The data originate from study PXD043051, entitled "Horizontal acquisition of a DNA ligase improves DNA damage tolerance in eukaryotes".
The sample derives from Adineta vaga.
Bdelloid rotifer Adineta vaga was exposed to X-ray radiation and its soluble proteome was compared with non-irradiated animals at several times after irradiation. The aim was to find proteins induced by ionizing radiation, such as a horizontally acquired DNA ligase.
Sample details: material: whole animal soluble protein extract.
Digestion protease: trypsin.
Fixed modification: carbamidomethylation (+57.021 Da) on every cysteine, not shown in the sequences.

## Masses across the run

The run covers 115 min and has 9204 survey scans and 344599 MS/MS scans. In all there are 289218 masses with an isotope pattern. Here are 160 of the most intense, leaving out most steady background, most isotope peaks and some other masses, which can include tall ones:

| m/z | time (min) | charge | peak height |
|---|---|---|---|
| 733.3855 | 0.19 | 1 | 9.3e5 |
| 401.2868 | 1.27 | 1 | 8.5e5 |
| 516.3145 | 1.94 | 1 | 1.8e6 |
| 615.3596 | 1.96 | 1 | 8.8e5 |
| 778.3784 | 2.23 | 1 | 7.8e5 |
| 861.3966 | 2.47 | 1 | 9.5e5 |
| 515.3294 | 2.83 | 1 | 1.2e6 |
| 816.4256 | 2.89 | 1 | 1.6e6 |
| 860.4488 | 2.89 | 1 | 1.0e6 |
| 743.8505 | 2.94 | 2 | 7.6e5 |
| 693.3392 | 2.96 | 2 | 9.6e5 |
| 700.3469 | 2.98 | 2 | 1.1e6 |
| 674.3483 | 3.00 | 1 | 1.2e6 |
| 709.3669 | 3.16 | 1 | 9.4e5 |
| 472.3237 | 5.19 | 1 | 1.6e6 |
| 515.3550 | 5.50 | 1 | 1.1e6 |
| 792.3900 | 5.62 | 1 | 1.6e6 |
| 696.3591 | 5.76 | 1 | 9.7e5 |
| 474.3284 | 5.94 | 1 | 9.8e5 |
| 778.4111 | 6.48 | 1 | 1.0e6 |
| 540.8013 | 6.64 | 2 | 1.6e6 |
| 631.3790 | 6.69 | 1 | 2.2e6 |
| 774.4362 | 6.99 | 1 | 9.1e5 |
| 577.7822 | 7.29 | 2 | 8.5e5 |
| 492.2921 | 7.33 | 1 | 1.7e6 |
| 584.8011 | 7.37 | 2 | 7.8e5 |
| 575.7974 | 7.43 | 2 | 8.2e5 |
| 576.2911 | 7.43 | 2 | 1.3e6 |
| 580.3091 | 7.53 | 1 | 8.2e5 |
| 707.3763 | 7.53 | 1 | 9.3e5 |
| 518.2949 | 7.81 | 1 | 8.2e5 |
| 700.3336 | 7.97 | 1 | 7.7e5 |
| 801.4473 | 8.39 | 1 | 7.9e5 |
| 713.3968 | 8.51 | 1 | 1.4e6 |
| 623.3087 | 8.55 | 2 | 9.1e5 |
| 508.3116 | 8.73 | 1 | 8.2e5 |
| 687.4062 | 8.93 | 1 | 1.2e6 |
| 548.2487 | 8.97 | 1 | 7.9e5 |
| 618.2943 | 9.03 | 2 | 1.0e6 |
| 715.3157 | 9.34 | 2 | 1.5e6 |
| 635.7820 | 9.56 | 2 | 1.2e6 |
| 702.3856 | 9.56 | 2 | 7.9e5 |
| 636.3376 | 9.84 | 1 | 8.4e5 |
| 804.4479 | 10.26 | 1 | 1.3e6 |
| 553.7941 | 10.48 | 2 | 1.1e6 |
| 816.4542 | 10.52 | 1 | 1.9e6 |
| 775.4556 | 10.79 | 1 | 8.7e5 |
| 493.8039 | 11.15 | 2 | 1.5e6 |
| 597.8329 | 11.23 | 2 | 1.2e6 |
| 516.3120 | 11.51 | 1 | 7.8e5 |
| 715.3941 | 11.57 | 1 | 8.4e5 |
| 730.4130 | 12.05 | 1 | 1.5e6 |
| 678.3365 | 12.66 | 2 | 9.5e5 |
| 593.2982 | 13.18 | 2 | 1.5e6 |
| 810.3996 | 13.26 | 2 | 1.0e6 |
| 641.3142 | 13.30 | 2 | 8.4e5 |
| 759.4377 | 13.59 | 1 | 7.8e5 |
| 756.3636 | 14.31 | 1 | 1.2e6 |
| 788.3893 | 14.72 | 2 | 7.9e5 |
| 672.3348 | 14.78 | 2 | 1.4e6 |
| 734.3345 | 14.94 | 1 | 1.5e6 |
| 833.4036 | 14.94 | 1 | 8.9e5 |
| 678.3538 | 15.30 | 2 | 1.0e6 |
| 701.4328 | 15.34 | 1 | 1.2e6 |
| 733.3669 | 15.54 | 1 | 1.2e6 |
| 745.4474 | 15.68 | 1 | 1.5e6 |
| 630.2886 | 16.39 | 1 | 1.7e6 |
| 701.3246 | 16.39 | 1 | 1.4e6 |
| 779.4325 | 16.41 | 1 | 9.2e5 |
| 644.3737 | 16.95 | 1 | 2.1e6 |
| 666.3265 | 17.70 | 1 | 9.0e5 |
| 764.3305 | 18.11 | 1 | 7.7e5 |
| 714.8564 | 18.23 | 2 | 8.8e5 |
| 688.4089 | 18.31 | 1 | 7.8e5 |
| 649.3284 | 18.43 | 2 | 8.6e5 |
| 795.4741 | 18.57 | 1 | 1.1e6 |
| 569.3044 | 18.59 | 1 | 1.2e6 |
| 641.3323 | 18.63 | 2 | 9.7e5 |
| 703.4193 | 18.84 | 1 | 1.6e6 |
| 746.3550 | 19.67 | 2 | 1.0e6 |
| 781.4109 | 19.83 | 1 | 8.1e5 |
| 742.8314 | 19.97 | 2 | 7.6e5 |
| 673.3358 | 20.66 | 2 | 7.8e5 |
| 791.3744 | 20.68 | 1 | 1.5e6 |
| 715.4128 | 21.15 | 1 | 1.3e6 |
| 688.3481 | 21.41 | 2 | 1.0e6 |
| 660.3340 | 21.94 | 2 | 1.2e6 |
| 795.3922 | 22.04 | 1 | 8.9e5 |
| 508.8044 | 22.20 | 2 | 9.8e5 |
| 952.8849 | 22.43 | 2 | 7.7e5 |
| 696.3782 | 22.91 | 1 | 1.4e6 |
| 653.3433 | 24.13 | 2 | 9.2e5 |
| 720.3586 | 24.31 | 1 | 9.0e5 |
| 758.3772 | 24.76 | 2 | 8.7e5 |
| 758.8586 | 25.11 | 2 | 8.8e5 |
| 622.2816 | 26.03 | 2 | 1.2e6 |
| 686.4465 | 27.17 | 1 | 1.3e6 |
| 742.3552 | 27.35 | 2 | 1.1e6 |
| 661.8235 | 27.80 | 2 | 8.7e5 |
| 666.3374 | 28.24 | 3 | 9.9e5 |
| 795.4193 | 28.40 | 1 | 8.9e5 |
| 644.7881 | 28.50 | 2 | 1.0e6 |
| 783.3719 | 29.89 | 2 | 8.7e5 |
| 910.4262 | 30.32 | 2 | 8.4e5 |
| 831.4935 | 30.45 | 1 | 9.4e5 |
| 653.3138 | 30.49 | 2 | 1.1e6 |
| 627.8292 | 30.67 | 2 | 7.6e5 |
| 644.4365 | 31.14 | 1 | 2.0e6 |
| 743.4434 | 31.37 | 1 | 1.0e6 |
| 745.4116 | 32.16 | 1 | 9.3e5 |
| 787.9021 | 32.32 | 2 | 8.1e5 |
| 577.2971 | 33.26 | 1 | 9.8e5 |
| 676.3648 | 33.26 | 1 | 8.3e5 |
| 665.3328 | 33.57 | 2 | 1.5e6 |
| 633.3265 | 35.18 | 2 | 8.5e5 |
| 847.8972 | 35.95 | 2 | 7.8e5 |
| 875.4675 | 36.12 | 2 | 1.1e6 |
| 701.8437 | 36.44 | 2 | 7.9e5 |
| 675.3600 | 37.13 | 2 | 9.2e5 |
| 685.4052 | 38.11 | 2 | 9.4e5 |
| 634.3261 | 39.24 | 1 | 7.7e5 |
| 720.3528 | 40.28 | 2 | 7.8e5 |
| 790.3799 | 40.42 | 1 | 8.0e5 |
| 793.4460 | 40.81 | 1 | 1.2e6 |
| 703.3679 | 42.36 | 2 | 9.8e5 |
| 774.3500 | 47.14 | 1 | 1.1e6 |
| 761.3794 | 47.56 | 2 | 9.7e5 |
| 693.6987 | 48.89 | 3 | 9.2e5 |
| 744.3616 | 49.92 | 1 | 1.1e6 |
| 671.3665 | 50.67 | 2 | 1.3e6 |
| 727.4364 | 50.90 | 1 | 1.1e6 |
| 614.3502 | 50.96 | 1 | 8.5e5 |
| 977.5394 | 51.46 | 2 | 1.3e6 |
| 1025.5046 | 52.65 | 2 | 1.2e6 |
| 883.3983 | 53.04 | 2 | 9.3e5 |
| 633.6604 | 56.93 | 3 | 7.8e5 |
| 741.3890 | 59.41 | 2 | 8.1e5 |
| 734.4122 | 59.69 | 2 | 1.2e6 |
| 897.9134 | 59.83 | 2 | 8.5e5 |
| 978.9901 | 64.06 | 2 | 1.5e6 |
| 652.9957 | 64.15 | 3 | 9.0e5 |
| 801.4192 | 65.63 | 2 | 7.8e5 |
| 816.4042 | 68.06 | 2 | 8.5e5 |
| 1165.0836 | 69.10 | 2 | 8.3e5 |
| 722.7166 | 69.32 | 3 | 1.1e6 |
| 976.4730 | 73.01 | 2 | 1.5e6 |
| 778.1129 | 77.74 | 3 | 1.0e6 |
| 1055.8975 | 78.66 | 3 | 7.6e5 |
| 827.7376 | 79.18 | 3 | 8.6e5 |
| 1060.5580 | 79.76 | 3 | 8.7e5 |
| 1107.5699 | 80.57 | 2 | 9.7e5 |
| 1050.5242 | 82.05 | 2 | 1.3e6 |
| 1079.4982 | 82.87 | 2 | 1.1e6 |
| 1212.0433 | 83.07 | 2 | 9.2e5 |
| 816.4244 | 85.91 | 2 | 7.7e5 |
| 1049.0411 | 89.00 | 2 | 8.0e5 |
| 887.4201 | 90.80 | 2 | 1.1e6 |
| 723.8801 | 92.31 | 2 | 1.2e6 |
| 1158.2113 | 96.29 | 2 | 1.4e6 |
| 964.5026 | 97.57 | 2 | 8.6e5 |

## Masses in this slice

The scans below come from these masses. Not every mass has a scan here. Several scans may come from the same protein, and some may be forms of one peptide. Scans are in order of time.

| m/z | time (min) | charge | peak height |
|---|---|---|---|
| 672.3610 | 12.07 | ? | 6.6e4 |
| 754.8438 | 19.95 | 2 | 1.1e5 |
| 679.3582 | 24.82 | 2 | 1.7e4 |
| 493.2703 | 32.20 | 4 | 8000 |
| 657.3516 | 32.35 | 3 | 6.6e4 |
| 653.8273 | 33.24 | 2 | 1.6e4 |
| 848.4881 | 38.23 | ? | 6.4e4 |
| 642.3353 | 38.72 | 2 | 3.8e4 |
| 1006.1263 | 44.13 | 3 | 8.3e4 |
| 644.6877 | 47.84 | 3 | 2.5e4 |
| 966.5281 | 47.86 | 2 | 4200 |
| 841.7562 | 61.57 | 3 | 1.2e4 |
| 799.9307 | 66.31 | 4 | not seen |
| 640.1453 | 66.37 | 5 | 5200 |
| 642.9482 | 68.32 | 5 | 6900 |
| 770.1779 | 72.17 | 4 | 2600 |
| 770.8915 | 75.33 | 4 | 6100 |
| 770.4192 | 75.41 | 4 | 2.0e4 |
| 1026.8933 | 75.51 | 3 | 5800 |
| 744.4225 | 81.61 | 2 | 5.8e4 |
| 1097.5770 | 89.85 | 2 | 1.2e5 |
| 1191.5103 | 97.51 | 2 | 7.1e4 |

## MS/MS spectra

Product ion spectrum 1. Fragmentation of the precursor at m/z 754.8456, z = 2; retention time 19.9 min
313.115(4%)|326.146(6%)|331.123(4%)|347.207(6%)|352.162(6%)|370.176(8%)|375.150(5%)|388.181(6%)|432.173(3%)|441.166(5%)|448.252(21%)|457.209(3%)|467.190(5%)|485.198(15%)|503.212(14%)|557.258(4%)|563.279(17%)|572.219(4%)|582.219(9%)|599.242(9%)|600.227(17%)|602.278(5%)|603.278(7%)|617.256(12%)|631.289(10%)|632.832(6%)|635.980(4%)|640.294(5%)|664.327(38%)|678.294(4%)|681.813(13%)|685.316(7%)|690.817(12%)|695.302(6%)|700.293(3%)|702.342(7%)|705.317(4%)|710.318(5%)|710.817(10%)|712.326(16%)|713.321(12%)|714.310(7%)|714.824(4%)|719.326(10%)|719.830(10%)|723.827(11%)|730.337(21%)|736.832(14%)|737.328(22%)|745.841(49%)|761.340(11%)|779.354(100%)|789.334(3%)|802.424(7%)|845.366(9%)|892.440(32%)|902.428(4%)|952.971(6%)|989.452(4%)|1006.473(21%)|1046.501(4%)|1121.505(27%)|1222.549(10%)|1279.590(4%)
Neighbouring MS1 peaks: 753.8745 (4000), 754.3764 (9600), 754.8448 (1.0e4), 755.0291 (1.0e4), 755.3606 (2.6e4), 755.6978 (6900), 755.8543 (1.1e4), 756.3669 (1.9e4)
Likeliest peptide: AGTGTDNIDTDTATR
Certainty: 99%
Other candidates: n/a
Protein: D-3-phosphoglycerate dehydrogenase (EDS130_LOCUS31880, A0A815FU69, Adineta ricciae)
Fragment matches: {"int TDN-H2O": 313.115, "int TDN": 331.123, "y3": 347.207, "b5-H2O": 370.176, "int TGTD": 375.150, "b5": 388.181, "y4": 448.252, "b6-H2O": 485.198, "b6": 503.212, "y5": 563.279, "b7-H2O": 599.242, "b7-NH3": 600.227, "b7": 617.256, "y12-H2O 2+": 631.289, "y12 2+": 640.294, "y6": 664.327, "y13-H2O 2+": 681.813, "y13 2+": 690.817, "a8": 702.342, "y14-H2O 2+": 710.318, "y14-NH3 2+": 710.817, "b8-H2O": 712.326, "y14 2+": 719.326, "y14 2+ isotope": 719.830, "b8": 730.337, "precursor-H2O 2+": 745.841, "y7-H2O": 761.340, "y7": 779.354, "b9": 845.366, "y8": 892.440, "y9-NH3": 989.452, "y9": 1006.473, "y10": 1121.505, "y11": 1222.549, "y12": 1279.590}

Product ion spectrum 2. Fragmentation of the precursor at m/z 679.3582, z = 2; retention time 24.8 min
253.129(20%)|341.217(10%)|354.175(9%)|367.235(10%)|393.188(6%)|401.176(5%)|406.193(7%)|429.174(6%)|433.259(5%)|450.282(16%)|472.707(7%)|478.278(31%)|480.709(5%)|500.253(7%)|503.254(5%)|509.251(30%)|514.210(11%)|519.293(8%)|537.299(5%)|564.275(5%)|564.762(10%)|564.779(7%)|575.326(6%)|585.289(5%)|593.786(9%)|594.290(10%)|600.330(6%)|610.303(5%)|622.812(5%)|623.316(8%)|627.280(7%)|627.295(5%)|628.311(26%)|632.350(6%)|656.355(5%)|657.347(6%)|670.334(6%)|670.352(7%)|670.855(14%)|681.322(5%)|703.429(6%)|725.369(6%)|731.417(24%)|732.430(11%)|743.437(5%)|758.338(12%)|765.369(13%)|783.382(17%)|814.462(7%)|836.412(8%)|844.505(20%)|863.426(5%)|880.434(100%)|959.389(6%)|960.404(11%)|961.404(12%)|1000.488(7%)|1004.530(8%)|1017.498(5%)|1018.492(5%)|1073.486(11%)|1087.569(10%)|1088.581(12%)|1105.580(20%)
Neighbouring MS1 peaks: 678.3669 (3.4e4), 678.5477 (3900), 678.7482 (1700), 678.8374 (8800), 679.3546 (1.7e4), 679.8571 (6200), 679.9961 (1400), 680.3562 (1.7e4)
Likeliest peptide: LVQHPGVICTPH
Certainty: 99%
Other candidates: n/a
Protein: D-3-phosphoglycerate dehydrogenase (EDS130_LOCUS31880, A0A815FU69, Adineta ricciae)
Fragment matches: {"y2": 253.129, "b3": 341.217, "y3": 354.175, "int PGVI": 367.235, "a4": 450.282, "b4": 478.278, "y9 2+": 509.251, "y4": 514.210, "y10-H2O 2+": 564.275, "y10-NH3 2+": 564.762, "b5": 575.326, "y11 2+": 622.812, "y5": 627.295, "int PGVICT": 628.311, "b6": 632.350, "precursor-H2O 2+": 670.352, "b7": 731.417, "y7-H2O": 765.369, "y7": 783.382, "b8": 844.505, "y8": 880.434, "b9": 1004.530, "y9": 1017.498, "b10-H2O": 1087.569, "b10-H2O isotope": 1088.581, "b10": 1105.580}

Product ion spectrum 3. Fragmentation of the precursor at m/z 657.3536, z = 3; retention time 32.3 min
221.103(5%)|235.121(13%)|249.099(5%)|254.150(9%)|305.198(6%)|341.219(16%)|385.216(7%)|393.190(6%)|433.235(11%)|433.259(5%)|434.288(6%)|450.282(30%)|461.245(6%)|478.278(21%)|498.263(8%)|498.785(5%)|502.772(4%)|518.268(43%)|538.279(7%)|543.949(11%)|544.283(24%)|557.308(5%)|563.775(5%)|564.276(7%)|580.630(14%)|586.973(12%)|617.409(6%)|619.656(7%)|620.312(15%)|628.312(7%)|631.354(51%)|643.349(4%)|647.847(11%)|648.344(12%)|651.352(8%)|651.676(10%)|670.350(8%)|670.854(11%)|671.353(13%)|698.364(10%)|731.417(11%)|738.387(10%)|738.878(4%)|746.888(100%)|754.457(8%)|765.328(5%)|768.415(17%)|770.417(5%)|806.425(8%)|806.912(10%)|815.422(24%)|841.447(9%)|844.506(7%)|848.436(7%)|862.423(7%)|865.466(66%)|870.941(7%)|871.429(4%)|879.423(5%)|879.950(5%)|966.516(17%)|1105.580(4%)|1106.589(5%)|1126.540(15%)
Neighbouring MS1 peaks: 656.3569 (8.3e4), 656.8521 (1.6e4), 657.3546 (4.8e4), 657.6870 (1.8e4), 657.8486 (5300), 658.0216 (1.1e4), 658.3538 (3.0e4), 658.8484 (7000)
Against scan 2, this peptide measures about 612.34 Da heavier. Recurring here: that scan's b3, b4, b7, b8 and b10. Shifted by that mass, divided by the ion's charge: that scan's y2 to 865.466 (y8 here), y3 to 966.516 (y9 here), y4 to 1126.540 (y10 here), y9 2+ to 815.422 (y15 2+ here).
Likeliest peptide: LVQHPGVICTPHLGANTR
Certainty: 99%
Other candidates: n/a
Protein: D-3-phosphoglycerate dehydrogenase (EDS130_LOCUS31880, A0A815FU69, Adineta ricciae)
Fragment matches: {"int HP": 235.121, "int PGV": 254.150, "b3": 341.219, "y8 2+": 433.235, "a4": 450.282, "y4": 461.245, "b4": 478.278, "b9 2+": 502.772, "y5": 518.268, "y15 3+": 543.949, "b10-H2O 2+": 544.283, "y10 2+": 563.775, "y10 2+ isotope": 564.276, "y17 3+": 619.656, "y11 2+": 620.312, "int PGVICT": 628.312, "y6": 631.354, "precursor-H2O 3+": 651.352, "precursor-NH3 3+": 651.676, "b12 2+": 670.350, "b12 2+ isotope": 670.854, "b12 2+ 2nd isotope": 671.353, "y13 2+": 698.364, "b7": 731.417, "y14-NH3 2+": 738.387, "y14 2+": 746.888, "y7": 768.415, "y15-H2O 2+": 806.425, "y15-NH3 2+": 806.912, "y15 2+": 815.422, "b8": 844.506, "y8-NH3": 848.436, "y8": 865.466, "y16-NH3 2+": 870.941, "y9": 966.516, "b10": 1105.580, "b10 isotope": 1106.589, "y10": 1126.540}

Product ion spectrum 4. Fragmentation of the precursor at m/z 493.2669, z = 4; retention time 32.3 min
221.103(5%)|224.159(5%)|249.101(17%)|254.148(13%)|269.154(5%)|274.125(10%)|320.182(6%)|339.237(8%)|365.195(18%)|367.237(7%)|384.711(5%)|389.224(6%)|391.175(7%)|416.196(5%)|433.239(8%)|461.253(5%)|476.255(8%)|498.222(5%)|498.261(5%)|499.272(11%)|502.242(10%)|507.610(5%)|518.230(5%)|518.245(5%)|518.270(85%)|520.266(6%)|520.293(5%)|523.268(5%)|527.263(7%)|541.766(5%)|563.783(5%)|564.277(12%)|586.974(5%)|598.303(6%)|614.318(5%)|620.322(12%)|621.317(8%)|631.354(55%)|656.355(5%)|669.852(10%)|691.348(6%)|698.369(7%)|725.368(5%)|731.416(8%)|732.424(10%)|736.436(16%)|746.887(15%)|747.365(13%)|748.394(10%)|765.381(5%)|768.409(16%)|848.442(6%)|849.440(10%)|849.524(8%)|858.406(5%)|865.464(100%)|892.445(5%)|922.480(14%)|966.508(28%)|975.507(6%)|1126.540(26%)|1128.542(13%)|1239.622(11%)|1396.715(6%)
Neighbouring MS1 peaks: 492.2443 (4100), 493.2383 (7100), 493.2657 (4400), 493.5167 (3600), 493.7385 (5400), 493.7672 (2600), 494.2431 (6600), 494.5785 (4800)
Same neutral mass as scan 3, at another charge and at about the same time. Shared peaks include scan 3's y8, y8 2+, y9, y10, y10 2+, y11 2+, y13 2+ and y14 2+.
Likeliest peptide: LVQHPGVICTPHLGANTR
Certainty: 99%
Other candidates: n/a
Protein: D-3-phosphoglycerate dehydrogenase (EDS130_LOCUS31880, A0A815FU69, Adineta ricciae)
Fragment matches: {"int PGV": 254.148, "int IC": 274.125, "int VQH": 365.195, "int PGVI": 367.237, "y7 2+": 384.711, "y8 2+": 433.239, "y4": 461.253, "y14 3+": 498.261, "y5": 518.270, "int PGVIC": 527.263, "y10 2+": 563.783, "y6-NH3": 614.318, "y11 2+": 620.322, "y6": 631.354, "y12 2+": 669.852, "y13 2+": 698.369, "b7": 731.416, "y14 2+": 746.887, "y7": 768.409, "y8-NH3": 848.442, "y8": 865.464, "y9": 966.508, "y10": 1126.540, "y11": 1239.622}

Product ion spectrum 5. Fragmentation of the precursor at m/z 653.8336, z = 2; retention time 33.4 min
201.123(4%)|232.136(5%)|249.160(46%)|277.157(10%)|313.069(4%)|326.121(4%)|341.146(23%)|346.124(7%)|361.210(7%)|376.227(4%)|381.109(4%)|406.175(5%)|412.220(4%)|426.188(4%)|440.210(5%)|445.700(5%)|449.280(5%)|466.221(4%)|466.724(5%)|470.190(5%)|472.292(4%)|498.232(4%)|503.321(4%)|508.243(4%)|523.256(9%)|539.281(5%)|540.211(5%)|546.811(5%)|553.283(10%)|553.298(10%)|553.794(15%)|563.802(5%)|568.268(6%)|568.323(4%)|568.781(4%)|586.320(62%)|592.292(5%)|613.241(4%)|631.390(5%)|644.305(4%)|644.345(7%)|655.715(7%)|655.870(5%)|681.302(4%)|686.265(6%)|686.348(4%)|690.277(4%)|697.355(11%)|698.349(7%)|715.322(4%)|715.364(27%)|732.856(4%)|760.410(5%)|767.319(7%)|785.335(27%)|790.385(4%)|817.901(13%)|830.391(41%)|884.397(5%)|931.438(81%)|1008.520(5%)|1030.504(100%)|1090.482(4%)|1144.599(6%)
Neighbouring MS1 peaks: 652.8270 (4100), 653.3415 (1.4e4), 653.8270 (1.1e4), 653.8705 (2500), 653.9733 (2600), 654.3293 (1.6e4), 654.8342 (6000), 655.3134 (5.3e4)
Likeliest peptide: unassigned

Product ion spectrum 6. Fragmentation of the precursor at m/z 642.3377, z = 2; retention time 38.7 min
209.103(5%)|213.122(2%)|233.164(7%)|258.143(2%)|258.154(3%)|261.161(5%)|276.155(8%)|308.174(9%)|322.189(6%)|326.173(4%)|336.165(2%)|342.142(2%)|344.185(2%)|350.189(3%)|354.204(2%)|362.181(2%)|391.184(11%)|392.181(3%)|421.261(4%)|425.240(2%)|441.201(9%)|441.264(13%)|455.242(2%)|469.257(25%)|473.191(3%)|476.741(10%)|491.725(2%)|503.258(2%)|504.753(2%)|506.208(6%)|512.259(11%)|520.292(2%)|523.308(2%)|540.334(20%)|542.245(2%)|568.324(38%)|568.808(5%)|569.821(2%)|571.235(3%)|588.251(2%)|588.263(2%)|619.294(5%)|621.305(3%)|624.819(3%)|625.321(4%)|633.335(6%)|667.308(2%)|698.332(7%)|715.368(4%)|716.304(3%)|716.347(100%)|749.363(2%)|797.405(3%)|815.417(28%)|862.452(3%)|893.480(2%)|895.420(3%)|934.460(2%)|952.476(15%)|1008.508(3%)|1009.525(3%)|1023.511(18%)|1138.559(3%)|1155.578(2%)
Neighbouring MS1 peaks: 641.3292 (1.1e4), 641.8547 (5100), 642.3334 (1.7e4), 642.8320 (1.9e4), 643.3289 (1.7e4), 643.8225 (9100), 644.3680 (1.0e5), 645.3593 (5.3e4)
Likeliest peptide: FIAHVPLDDEK
Certainty: 99%
Other candidates: n/a
Protein: D-3-phosphoglycerate dehydrogenase (EDS130_LOCUS31880, A0A815FU69, Adineta ricciae)
Fragment matches: {"int AH": 209.103, "a2": 233.164, "y2-H2O": 258.143, "b2": 261.161, "y2": 276.155, "int AHV": 308.174, "int IAH": 322.189, "int PLD": 326.173, "y3": 391.184, "int VPLD": 425.240, "int PLDD": 441.201, "a4": 441.264, "b4": 469.257, "int LDDE": 473.191, "y8 2+": 476.741, "y9-H2O 2+": 503.258, "b9 2+": 504.753, "y4": 506.208, "y9 2+": 512.259, "b5": 568.324, "y10 2+": 568.808, "y5": 619.294, "precursor-H2O 2+": 633.335, "y6-H2O": 698.332, "y6": 716.347, "y7-H2O": 797.405, "y7": 815.417, "b8": 893.480, "y8-H2O": 934.460, "y8": 952.476, "b9": 1008.508, "y9": 1023.511}

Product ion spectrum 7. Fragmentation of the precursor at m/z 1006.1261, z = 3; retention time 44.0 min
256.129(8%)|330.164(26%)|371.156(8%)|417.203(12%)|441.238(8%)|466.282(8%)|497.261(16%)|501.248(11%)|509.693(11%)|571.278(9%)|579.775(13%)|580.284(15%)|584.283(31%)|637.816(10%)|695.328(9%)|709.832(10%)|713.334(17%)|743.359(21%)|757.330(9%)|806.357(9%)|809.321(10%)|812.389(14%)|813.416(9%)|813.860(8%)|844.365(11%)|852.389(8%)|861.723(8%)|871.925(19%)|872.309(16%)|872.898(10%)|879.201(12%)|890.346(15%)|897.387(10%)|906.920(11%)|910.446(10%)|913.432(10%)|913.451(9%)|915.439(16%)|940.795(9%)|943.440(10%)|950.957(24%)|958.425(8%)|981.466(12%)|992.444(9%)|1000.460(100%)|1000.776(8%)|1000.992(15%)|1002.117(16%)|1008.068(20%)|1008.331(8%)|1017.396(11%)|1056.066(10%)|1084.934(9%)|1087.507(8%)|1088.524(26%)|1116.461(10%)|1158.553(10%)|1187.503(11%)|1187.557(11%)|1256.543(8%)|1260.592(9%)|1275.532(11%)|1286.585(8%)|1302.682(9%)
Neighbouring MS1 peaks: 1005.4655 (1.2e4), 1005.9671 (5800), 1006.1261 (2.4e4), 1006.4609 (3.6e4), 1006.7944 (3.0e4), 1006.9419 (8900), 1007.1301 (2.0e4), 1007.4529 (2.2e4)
Likeliest peptide: no confident match

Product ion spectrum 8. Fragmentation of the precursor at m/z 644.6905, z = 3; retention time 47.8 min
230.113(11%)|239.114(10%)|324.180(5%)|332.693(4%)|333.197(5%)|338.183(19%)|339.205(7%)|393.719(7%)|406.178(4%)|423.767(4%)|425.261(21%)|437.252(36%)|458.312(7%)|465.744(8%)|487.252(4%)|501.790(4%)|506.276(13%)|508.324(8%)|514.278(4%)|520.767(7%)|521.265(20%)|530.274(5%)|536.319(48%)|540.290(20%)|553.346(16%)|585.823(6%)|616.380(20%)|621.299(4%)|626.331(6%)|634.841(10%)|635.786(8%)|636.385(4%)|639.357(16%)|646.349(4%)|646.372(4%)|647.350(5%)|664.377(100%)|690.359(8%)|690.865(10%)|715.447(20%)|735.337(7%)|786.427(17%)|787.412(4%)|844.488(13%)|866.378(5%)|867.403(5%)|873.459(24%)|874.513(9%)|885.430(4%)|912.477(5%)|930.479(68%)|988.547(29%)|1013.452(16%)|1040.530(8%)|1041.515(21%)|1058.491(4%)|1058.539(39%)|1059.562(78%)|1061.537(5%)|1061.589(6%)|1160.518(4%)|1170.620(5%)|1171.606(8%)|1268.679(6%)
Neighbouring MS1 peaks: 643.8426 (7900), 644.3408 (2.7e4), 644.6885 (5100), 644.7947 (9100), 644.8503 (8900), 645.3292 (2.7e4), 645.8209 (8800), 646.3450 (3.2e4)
Likeliest peptide: THVVVQPIQGSFVDHLR
Certainty: 99%
Other candidates: n/a
Protein: D-3-phosphoglycerate dehydrogenase (EDS130_LOCUS31880, A0A815FU69, Adineta ricciae)
Fragment matches: {"b2": 239.114, "b6-NH3 2+": 324.180, "b6 2+": 332.693, "b3": 338.183, "int QPI": 339.205, "y6 2+": 393.719, "y3": 425.261, "b4": 437.252, "y8 2+": 465.744, "b9 2+": 501.790, "a5": 508.324, "y9-H2O 2+": 520.767, "y9-NH3 2+": 521.265, "b5": 536.319, "y4": 540.290, "y11-NH3 2+": 626.331, "y11 2+": 634.841, "a6": 636.385, "y5": 639.357, "b6-H2O": 646.372, "b12 2+": 647.350, "b6": 664.377, "y12-NH3 2+": 690.359, "y12-NH3 2+ isotope": 690.865, "y6": 786.427, "y7": 873.459, "b8": 874.513, "y8-H2O": 912.477, "y8": 930.479, "y9-H2O": 1040.530, "y9-NH3": 1041.515, "y9": 1058.539, "y11": 1268.679}

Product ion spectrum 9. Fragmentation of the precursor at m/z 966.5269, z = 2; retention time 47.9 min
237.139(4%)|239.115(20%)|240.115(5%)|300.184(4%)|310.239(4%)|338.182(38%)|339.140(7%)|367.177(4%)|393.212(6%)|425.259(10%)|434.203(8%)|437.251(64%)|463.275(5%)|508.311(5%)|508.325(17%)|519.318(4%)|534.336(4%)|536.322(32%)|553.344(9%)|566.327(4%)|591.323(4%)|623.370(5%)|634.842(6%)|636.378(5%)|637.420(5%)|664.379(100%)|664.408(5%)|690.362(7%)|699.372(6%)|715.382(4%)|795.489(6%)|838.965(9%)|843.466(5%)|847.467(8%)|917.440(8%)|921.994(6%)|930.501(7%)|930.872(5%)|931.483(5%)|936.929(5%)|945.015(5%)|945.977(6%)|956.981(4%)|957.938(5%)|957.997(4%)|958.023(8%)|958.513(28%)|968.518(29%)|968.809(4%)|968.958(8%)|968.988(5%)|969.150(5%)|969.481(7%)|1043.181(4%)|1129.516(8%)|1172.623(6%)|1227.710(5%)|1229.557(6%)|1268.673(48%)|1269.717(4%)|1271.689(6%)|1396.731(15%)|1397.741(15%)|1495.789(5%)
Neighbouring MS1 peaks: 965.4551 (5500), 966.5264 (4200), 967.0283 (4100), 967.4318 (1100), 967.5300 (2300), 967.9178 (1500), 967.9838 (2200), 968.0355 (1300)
Same neutral mass as scan 8, in a different charge state and at about the same time. The peaks in common include scan 8's b2, b3, b4, b5, b6, y3, y11 and y11 2+.
Likeliest peptide: THVVVQPIQGSFVDHLR
Certainty: 90%
Other candidates: n/a
Protein: D-3-phosphoglycerate dehydrogenase (EDS130_LOCUS31880, A0A815FU69, Adineta ricciae)
Fragment matches: {"b2": 239.115, "b3": 338.182, "y3": 425.259, "b4": 437.251, "a5": 508.325, "b5": 536.322, "y11 2+": 634.842, "a6": 636.378, "b6": 664.379, "y12-NH3 2+": 690.362, "y15-NH3 2+": 838.965, "y15 2+": 847.467, "precursor-NH3 2+": 958.023, "y11": 1268.673, "y12": 1396.731, "y12 isotope": 1397.741, "y13": 1495.789}

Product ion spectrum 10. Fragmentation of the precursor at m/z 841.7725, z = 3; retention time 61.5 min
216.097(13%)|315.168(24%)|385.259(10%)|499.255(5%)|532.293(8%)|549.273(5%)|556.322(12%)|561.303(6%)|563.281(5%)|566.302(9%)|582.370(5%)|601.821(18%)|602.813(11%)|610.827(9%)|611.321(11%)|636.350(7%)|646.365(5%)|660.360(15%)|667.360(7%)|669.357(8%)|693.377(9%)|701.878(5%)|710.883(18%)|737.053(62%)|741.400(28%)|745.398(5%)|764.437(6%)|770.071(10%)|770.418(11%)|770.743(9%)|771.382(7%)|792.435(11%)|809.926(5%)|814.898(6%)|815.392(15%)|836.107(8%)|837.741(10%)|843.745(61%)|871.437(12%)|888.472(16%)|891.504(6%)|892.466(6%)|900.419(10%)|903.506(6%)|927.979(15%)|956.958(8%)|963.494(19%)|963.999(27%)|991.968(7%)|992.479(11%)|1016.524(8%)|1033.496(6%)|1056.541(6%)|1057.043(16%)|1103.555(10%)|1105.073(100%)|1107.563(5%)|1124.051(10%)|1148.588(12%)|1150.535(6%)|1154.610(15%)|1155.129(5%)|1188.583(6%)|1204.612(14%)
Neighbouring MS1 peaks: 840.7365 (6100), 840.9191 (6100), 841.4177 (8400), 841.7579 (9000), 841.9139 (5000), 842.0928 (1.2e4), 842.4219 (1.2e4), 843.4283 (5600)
Likeliest peptide: QGHSLIGVVNGSAVTSQFGQGNRPI
Certainty: 99%
Other candidates: n/a
Protein: D-3-phosphoglycerate dehydrogenase (EDS130_LOCUS31880, A0A815FU69, Adineta ricciae)
Fragment matches: {"int GSA": 216.097, "int GSAV": 315.168, "y3": 385.259, "y5": 556.322, "b12-H2O 2+": 566.302, "b13-H2O 2+": 601.821, "y11 2+": 602.813, "b13 2+": 610.827, "b6": 636.350, "b14 2+": 660.360, "y6-NH3": 667.360, "b7": 693.377, "b15-H2O 2+": 701.878, "b15 2+": 710.883, "y7": 741.400, "b16-H2O 2+": 745.398, "b8": 792.435, "b17-NH3 2+": 809.926, "precursor-NH3 3+": 836.107, "y8-NH3": 871.437, "y8": 888.472, "b9": 891.504, "y9": 1016.524, "y10": 1103.555, "y11": 1204.612}

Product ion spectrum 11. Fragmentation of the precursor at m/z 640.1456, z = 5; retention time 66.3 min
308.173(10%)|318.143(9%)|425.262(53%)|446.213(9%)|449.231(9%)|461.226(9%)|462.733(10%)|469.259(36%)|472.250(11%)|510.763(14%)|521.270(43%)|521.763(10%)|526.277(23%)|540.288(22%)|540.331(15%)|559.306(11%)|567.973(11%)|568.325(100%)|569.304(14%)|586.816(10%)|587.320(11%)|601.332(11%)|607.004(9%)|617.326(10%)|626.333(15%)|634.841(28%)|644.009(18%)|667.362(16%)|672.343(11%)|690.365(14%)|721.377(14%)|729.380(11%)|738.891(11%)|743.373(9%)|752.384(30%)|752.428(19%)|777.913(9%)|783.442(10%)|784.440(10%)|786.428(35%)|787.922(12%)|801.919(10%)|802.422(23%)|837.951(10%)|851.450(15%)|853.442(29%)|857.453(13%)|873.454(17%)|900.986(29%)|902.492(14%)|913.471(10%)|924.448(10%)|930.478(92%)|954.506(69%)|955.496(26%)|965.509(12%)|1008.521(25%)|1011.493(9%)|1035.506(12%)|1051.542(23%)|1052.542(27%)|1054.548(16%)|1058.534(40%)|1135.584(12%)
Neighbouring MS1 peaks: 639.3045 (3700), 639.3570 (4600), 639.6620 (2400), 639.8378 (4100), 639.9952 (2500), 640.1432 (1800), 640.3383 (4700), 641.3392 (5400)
Compared with scan 8, the neutral mass is about 1264.64 Da heavier. Recurring here: that scan's y3, y4, y6, y7, y8, y9 and y11 2+.
Likeliest peptide: FIAHVPLDDEKTHVVVQPIQGSFVDHLR
Certainty: 99%
Other candidates: n/a
Protein: D-3-phosphoglycerate dehydrogenase (EDS130_LOCUS31880, A0A815FU69, Adineta ricciae)
Fragment matches: {"int AHV": 308.173, "y3": 425.262, "b4": 469.259, "y4": 540.288, "a5": 540.331, "b15 3+": 567.973, "b5": 568.325, "y11-NH3 2+": 626.333, "y11 2+": 634.841, "y12-NH3 2+": 690.365, "b13-H2O 2+": 743.373, "b13 2+": 752.384, "y6": 786.428, "b14 2+": 801.919, "b15 2+": 851.450, "b23 3+": 853.442, "y7": 873.454, "b16 2+": 900.986, "y8": 930.478, "b9": 1008.521, "y9": 1058.534}

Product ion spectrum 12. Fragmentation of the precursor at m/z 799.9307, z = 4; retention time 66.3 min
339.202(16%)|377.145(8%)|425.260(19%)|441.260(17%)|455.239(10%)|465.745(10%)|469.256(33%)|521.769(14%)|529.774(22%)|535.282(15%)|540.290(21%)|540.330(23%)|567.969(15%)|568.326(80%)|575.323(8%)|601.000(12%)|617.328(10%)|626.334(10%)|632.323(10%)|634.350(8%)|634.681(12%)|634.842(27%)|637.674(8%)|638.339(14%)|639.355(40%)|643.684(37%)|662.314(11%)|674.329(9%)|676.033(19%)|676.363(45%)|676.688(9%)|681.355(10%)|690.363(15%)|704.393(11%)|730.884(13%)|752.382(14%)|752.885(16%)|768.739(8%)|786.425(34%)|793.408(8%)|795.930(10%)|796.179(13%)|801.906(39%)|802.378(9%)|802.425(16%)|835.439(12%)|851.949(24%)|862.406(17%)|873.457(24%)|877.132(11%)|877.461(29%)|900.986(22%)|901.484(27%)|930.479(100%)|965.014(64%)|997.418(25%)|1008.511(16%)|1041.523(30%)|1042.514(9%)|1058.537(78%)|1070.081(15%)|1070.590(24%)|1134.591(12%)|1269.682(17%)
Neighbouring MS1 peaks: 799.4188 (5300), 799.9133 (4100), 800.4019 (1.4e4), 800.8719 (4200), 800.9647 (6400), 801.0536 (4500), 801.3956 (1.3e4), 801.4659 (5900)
Same neutral mass as scan 11, in a different charge state and at about the same time. The peaks in common include scan 11's b16 2+, y3, y4, y6, y7, y8, y9 and y11 2+.
Likeliest peptide: FIAHVPLDDEKTHVVVQPIQGSFVDHLR
Certainty: 99%
Other candidates: n/a
Protein: D-3-phosphoglycerate dehydrogenase (EDS130_LOCUS31880, A0A815FU69, Adineta ricciae)
Fragment matches: {"int QPI": 339.202, "y3": 425.260, "a4": 441.260, "y8 2+": 465.745, "b4": 469.256, "y9 2+": 529.774, "y4": 540.290, "a5": 540.330, "b15 3+": 567.969, "b5": 568.326, "b16 3+": 601.000, "y11-NH3 2+": 626.334, "y11 2+": 634.842, "y5": 639.355, "b17 3+": 643.684, "b18 3+": 676.033, "b18 3+ isotope": 676.363, "y12-NH3 2+": 690.363, "b13 2+": 752.382, "b13 2+ isotope": 752.885, "y20 3+": 768.739, "y6": 786.425, "b14-NH3 2+": 793.408, "b14 2+": 801.906, "y7": 873.457, "y23 3+": 877.132, "y23 3+ isotope": 877.461, "b16 2+": 900.986, "b16 2+ isotope": 901.484, "y8": 930.479, "b17 2+": 965.014, "b9": 1008.511, "y9-NH3": 1041.523, "y9": 1058.537, "b19 2+": 1070.081, "b19 2+ isotope": 1070.590}

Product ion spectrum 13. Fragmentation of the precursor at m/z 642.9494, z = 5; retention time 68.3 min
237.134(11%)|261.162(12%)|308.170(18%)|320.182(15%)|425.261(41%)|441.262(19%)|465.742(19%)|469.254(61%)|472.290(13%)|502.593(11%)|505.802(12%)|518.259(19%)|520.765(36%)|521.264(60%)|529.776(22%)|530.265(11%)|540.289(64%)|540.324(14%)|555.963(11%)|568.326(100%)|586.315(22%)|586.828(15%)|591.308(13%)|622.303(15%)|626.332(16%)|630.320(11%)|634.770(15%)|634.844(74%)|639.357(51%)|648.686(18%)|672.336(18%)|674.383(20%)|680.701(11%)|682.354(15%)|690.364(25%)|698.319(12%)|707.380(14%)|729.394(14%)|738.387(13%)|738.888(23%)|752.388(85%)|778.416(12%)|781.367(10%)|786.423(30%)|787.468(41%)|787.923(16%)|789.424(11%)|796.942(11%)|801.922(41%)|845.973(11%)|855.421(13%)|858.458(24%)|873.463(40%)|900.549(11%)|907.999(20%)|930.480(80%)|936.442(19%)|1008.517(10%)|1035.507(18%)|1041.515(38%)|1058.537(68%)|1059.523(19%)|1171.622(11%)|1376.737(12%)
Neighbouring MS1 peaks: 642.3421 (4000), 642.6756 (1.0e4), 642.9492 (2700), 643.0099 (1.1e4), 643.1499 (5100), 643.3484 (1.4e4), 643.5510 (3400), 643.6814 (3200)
Likeliest peptide: none found

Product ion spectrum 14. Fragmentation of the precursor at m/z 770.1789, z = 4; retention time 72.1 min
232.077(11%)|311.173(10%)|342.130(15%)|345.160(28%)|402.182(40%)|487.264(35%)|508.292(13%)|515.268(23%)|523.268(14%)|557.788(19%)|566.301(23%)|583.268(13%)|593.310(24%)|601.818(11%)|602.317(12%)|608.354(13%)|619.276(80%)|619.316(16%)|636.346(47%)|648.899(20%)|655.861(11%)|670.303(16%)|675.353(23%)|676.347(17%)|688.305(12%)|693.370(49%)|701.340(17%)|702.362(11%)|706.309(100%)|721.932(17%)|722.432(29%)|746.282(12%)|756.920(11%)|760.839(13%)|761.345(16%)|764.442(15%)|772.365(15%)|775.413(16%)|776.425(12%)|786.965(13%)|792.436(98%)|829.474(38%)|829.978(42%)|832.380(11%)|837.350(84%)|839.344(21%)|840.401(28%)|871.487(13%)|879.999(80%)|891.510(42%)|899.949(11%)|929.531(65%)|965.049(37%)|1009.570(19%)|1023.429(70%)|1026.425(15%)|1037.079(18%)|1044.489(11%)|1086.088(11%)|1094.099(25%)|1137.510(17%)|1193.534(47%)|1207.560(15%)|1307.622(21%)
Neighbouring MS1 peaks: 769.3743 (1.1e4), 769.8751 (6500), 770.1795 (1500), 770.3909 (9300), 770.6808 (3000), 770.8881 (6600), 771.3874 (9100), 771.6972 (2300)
Against scan 10, this peptide measures about 554.39 Da heavier. Shared peaks include that scan's b6, b7, b8 and b9. Shifted by that mass, divided by the ion's charge: that scan's y11 2+ to 879.999 (y16 2+ here).
Likeliest peptide: QGHSLIGVVNGSAVTSQFGQGNRPILLLSK
Certainty: 90%
Other candidates: n/a
Protein: D-3-phosphoglycerate dehydrogenase (EDS130_LOCUS31880, A0A815FU69, Adineta ricciae)
Fragment matches: {"b5": 523.268, "b12-H2O 2+": 566.301, "b13-H2O 2+": 601.818, "b13-NH3 2+": 602.317, "a6": 608.354, "b6-NH3": 619.316, "b6": 636.346, "b7-H2O": 675.353, "b7-NH3": 676.347, "b7": 693.370, "b15-NH3 2+": 702.362, "y13 2+": 721.932, "a8": 764.442, "b8-NH3": 775.413, "b8": 792.436, "y15 2+": 829.474, "y15 2+ isotope": 829.978, "y16-NH3 2+": 871.487, "y16 2+": 879.999, "b9": 891.510, "y17 2+": 929.531, "y18 2+": 965.049, "y20 2+": 1037.079, "y21 2+": 1094.099}
Probable co-eluting peptide: CALGLWMSPEDMK, 2+, precursor 769.35. Ions: b2 232.077, b3 345.160, b4 402.182, b5 515.268, y5 619.276, b6 701.340, y6 706.309, b7 832.380, y7 837.350, y8 1023.429, y10 1193.534

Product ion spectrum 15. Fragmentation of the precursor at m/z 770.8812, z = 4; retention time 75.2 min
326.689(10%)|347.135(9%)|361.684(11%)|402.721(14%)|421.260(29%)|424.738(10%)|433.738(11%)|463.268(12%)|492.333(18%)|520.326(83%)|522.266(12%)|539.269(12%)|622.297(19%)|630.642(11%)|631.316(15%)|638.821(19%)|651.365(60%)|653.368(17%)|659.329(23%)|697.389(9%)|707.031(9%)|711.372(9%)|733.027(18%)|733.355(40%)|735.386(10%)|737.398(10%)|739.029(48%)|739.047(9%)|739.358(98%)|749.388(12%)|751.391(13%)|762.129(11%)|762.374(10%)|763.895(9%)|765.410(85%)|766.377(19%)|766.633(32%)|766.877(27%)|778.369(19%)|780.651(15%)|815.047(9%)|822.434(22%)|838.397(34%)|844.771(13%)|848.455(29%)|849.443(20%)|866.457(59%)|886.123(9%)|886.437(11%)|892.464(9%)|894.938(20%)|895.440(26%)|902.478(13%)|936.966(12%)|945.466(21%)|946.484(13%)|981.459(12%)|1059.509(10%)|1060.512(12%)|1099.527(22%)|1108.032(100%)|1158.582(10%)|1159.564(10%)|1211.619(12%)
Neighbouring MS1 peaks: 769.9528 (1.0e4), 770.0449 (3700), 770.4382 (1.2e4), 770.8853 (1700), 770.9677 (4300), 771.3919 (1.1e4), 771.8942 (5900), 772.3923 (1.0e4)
Likeliest peptide: no reliable match

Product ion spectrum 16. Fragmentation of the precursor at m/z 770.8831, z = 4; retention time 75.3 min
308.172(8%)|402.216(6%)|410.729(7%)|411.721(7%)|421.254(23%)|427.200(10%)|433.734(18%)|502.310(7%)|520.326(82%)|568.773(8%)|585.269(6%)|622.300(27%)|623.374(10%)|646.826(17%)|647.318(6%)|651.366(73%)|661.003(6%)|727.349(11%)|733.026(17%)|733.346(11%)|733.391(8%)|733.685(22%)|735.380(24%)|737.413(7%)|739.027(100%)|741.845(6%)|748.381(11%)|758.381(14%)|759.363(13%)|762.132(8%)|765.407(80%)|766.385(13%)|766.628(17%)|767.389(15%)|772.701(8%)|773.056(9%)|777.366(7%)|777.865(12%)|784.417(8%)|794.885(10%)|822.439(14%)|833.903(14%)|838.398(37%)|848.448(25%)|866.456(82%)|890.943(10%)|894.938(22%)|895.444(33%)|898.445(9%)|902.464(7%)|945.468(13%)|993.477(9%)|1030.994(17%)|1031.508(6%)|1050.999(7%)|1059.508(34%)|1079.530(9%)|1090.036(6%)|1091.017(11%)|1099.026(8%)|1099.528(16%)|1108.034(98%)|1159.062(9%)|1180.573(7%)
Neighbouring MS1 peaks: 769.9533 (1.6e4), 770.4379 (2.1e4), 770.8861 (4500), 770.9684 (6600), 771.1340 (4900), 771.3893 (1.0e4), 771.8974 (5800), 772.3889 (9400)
Likeliest peptide: unknown

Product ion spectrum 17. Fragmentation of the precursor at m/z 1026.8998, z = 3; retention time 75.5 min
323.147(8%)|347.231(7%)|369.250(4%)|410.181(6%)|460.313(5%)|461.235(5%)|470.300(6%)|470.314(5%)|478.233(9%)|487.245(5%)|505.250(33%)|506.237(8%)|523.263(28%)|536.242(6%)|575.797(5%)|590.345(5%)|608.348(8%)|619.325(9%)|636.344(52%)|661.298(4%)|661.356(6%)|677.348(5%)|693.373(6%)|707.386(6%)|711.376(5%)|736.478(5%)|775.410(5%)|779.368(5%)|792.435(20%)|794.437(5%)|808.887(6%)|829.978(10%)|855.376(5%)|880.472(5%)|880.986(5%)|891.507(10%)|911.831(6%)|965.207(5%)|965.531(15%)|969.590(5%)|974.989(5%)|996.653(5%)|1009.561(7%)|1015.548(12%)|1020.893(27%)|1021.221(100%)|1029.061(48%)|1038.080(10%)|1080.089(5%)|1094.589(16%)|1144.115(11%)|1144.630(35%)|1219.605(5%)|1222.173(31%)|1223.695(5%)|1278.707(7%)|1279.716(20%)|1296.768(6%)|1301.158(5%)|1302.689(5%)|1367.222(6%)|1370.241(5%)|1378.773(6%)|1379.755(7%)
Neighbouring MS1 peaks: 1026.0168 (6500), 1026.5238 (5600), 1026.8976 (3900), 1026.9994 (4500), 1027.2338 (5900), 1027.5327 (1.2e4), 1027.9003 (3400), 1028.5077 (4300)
Likeliest peptide: QGHSLIGVVNGSAVTSQFGQGN(deam)RPILLLSK
Certainty: 45%
Other candidates: QGHSLIGVVNGSAVTSQFGQ(deam)GNRPILLLSK (25%); QGHSLIGVVN(deam)GSAVTSQFGQGNRPILLLSK (15%)
These differ only in where the modification sits.
Protein: D-3-phosphoglycerate dehydrogenase (EDS130_LOCUS31880, A0A815FU69, Adineta ricciae)
Fragment matches, taking the likeliest candidate: {"b3": 323.147, "y3": 347.231, "int IGVV": 369.250, "b4": 410.181, "y4": 460.313, "y8 2+": 470.314, "b5-H2O": 505.250, "b5-NH3": 506.237, "b5": 523.263, "a6": 608.348, "b6-NH3": 619.325, "b6": 636.344, "b7": 693.373, "b8-NH3": 775.410, "b8": 792.435, "y15 2+": 829.978, "y16 2+": 880.472, "b9": 891.507, "y28 3+": 965.207, "y18 2+": 965.531, "precursor-H2O 3+": 1020.893, "precursor-NH3 3+": 1021.221, "y20-NH3 2+": 1029.061, "y21 2+": 1094.589, "y22 2+": 1144.115, "y24 2+": 1222.173, "y25 2+": 1278.707, "y12-NH3": 1279.716, "y12": 1296.768, "b26-H2O 2+": 1301.158, "b14-NH3": 1302.689, "y27-NH3 2+": 1370.241, "y27 2+": 1378.773}

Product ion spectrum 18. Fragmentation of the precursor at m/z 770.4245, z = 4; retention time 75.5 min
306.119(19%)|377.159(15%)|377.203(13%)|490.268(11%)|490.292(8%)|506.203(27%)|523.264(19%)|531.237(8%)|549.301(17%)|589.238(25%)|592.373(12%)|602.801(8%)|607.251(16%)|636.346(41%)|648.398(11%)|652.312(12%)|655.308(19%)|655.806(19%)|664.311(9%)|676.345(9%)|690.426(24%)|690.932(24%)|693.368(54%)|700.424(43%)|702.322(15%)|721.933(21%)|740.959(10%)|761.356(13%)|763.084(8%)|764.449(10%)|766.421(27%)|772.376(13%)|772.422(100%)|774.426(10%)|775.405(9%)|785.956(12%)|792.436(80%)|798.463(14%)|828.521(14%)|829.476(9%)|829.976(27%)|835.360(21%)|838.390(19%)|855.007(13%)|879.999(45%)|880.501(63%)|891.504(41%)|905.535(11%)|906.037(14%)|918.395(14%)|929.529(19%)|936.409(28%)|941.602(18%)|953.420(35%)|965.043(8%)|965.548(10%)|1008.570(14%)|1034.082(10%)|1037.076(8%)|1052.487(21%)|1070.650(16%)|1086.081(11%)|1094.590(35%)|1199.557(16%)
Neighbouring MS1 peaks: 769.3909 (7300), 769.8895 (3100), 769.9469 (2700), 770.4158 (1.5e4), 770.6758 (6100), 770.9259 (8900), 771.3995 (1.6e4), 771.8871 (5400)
Relative to scan 14, the neutral mass is about 0.98 Da heavier. The peaks in common include that scan's b8, b9, y13 2+, y15 2+, y16 2+, y17 2+, y18 2+ and y20 2+. Moved by the same mass, divided by the ion's charge: that scan's y21 2+ to 1094.590.
Likeliest peptide: QGHSLIGVVN(deam)GSAVTSQFGQGNRPILLLSK
Certainty: 85%
Other candidates: n/a
Protein: D-3-phosphoglycerate dehydrogenase (EDS130_LOCUS31880, A0A815FU69, Adineta ricciae)
Fragment matches: {"b3-NH3": 306.119, "b5": 523.264, "b13-NH3 2+": 602.801, "b6": 636.346, "y12 2+": 648.398, "b7-NH3": 676.345, "b7": 693.368, "y13 2+": 721.933, "y22 3+": 763.084, "b8-H2O": 774.426, "b8-NH3": 775.405, "y14 2+": 785.956, "b8": 792.436, "y15 2+": 829.476, "y16 2+": 879.999, "y16 2+ isotope": 880.501, "b9": 891.504, "y17 2+": 929.529, "y18 2+": 965.043, "y18 2+ isotope": 965.548, "y19 2+": 1008.570, "y20 2+": 1037.076, "y21-NH3 2+": 1086.081, "y21 2+": 1094.590}

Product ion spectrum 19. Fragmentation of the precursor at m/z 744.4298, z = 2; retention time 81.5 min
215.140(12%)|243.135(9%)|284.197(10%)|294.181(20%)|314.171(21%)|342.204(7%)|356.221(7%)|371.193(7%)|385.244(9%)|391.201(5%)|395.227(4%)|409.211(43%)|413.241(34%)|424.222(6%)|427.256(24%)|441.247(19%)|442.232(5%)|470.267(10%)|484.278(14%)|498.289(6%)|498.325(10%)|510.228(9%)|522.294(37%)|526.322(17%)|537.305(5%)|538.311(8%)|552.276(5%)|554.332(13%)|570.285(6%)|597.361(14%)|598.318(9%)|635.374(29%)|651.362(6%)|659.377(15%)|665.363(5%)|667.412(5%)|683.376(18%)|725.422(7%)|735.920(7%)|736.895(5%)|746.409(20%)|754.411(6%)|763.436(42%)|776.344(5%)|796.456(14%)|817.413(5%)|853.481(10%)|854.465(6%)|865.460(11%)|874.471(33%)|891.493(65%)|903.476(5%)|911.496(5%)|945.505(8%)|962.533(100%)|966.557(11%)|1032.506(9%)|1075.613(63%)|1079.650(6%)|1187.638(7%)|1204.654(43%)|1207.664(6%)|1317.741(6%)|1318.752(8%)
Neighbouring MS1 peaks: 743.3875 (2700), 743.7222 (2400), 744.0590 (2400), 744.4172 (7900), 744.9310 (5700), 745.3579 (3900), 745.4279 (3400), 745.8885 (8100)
Likeliest peptide: VAIELAQQIIDFK
Certainty: 99%
Other candidates: n/a
Protein: D-3-phosphoglycerate dehydrogenase (EDS130_LOCUS31880, A0A815FU69, Adineta ricciae)
Fragment matches: {"int IE-CO": 215.140, "int IE": 243.135, "b3": 284.197, "y2": 294.181, "int AIE": 314.171, "int IID": 342.204, "a4": 385.244, "y3-H2O": 391.201, "b4-H2O": 395.227, "y3": 409.211, "b4": 413.241, "int AIEL": 427.256, "int LAQQ": 441.247, "int ELAQ": 442.232, "y4": 522.294, "b5": 526.322, "y9 2+": 538.311, "b6": 597.361, "y5": 635.374, "y11 2+": 659.377, "b7": 725.422, "precursor-NH3 2+": 735.920, "y6-NH3": 746.409, "y6": 763.436, "b8": 853.481, "y7-NH3": 874.471, "y7": 891.493, "y8-NH3": 945.505, "y8": 962.533, "b9": 966.557, "y9": 1075.613, "b10": 1079.650, "y10-NH3": 1187.638, "y10": 1204.654, "y11": 1317.741, "y11 isotope": 1318.752}

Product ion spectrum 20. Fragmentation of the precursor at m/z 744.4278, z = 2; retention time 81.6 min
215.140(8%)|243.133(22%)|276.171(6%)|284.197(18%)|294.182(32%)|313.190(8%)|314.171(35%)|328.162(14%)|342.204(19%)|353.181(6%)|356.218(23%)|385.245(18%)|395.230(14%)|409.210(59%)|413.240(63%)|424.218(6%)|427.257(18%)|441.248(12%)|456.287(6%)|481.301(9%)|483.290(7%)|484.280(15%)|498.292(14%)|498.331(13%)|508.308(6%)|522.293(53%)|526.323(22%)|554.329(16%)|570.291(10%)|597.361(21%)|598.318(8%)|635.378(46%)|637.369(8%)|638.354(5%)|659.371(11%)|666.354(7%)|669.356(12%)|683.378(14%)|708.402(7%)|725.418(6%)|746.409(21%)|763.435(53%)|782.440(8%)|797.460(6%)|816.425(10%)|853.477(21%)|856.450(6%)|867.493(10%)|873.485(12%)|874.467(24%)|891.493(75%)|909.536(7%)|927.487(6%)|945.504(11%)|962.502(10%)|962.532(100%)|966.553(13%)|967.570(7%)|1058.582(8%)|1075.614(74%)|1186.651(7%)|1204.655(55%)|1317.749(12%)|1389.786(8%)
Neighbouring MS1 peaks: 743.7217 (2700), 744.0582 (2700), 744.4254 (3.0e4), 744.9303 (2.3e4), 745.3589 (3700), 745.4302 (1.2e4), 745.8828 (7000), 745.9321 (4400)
Same precursor as scan 19 and at about the same time. Recurring here: scan 19's y5, y6, y7, y8, y9, y10, y11 and y11 2+.
Likeliest peptide: VAIELAQQIIDFK
Certainty: 99%
Other candidates: n/a
Protein: D-3-phosphoglycerate dehydrogenase (EDS130_LOCUS31880, A0A815FU69, Adineta ricciae)
Fragment matches: {"int IE-CO": 215.140, "int IE": 243.133, "y2-H2O": 276.171, "b3": 284.197, "y2": 294.182, "int LAQ": 313.190, "int AIE": 314.171, "int AQQ": 328.162, "int IID": 342.204, "int IEL": 356.218, "a4": 385.245, "b4-H2O": 395.230, "y3": 409.210, "b4": 413.240, "int AIEL": 427.257, "int LAQQ": 441.248, "int QQII": 483.290, "a5": 498.331, "b5-H2O": 508.308, "y4": 522.293, "b5": 526.323, "b6": 597.361, "y5": 635.378, "y11 2+": 659.371, "b7": 725.418, "y6-NH3": 746.409, "y6": 763.435, "b8": 853.477, "y7-H2O": 873.485, "y7-NH3": 874.467, "y7": 891.493, "y8-NH3": 945.504, "y8": 962.532, "b9": 966.553, "y9-NH3": 1058.582, "y9": 1075.614, "y10-H2O": 1186.651, "y10": 1204.655, "y11": 1317.749}

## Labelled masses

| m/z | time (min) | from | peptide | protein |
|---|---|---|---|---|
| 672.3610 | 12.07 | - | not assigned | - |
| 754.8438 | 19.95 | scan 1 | AGTGTDNIDTDTATR | D-3-phosphoglycerate dehydrogenase (A0A815FU69) |
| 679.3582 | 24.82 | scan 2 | LVQHPGVICTPH | D-3-phosphoglycerate dehydrogenase (A0A815FU69) |
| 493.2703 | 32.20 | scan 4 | LVQHPGVICTPHLGANTR | D-3-phosphoglycerate dehydrogenase (A0A815FU69) |
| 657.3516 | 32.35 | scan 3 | LVQHPGVICTPHLGANTR | D-3-phosphoglycerate dehydrogenase (A0A815FU69) |
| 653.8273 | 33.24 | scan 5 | not assigned | - |
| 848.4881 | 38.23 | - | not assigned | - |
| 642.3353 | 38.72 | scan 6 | FIAHVPLDDEK | D-3-phosphoglycerate dehydrogenase (A0A815FU69) |
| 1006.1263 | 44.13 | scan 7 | not assigned | - |
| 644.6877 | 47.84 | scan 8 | THVVVQPIQGSFVDHLR | D-3-phosphoglycerate dehydrogenase (A0A815FU69) |
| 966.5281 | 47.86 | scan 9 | THVVVQPIQGSFVDHLR | D-3-phosphoglycerate dehydrogenase (A0A815FU69) |
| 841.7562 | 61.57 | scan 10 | QGHSLIGVVNGSAVTSQFGQGNRPI | D-3-phosphoglycerate dehydrogenase (A0A815FU69) |
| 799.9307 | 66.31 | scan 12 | FIAHVPLDDEKTHVVVQPIQGSFVDHLR | D-3-phosphoglycerate dehydrogenase (A0A815FU69) |
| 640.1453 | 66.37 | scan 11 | FIAHVPLDDEKTHVVVQPIQGSFVDHLR | D-3-phosphoglycerate dehydrogenase (A0A815FU69) |
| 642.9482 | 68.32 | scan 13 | not assigned | - |
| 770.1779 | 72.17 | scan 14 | QGHSLIGVVNGSAVTSQFGQGNRPILLLSK | D-3-phosphoglycerate dehydrogenase (A0A815FU69) |
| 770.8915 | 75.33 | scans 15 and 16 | not assigned | - |
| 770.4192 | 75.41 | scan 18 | QGHSLIGVVN(deam)GSAVTSQFGQGNRPILLLSK | D-3-phosphoglycerate dehydrogenase (A0A815FU69) |
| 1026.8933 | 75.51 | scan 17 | QGHSLIGVVNGSAVTSQFGQGN(deam)RPILLLSK (site uncertain) | D-3-phosphoglycerate dehydrogenase (A0A815FU69) |
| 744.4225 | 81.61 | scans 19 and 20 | VAIELAQQIIDFK | D-3-phosphoglycerate dehydrogenase (A0A815FU69) |
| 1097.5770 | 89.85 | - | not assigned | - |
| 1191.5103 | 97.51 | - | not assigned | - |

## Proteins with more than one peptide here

- Scans 1, 2, 3, 4, 6, 8, 9, 10, 11, 12, 14, 17, 18, 19 and 20: 9 peptides of D-3-phosphoglycerate dehydrogenase (EDS130_LOCUS31880, A0A815FU69, Adineta ricciae). These scans cover residues 80-94, 276-293, 299-341 and 450-477 of its 510 residues.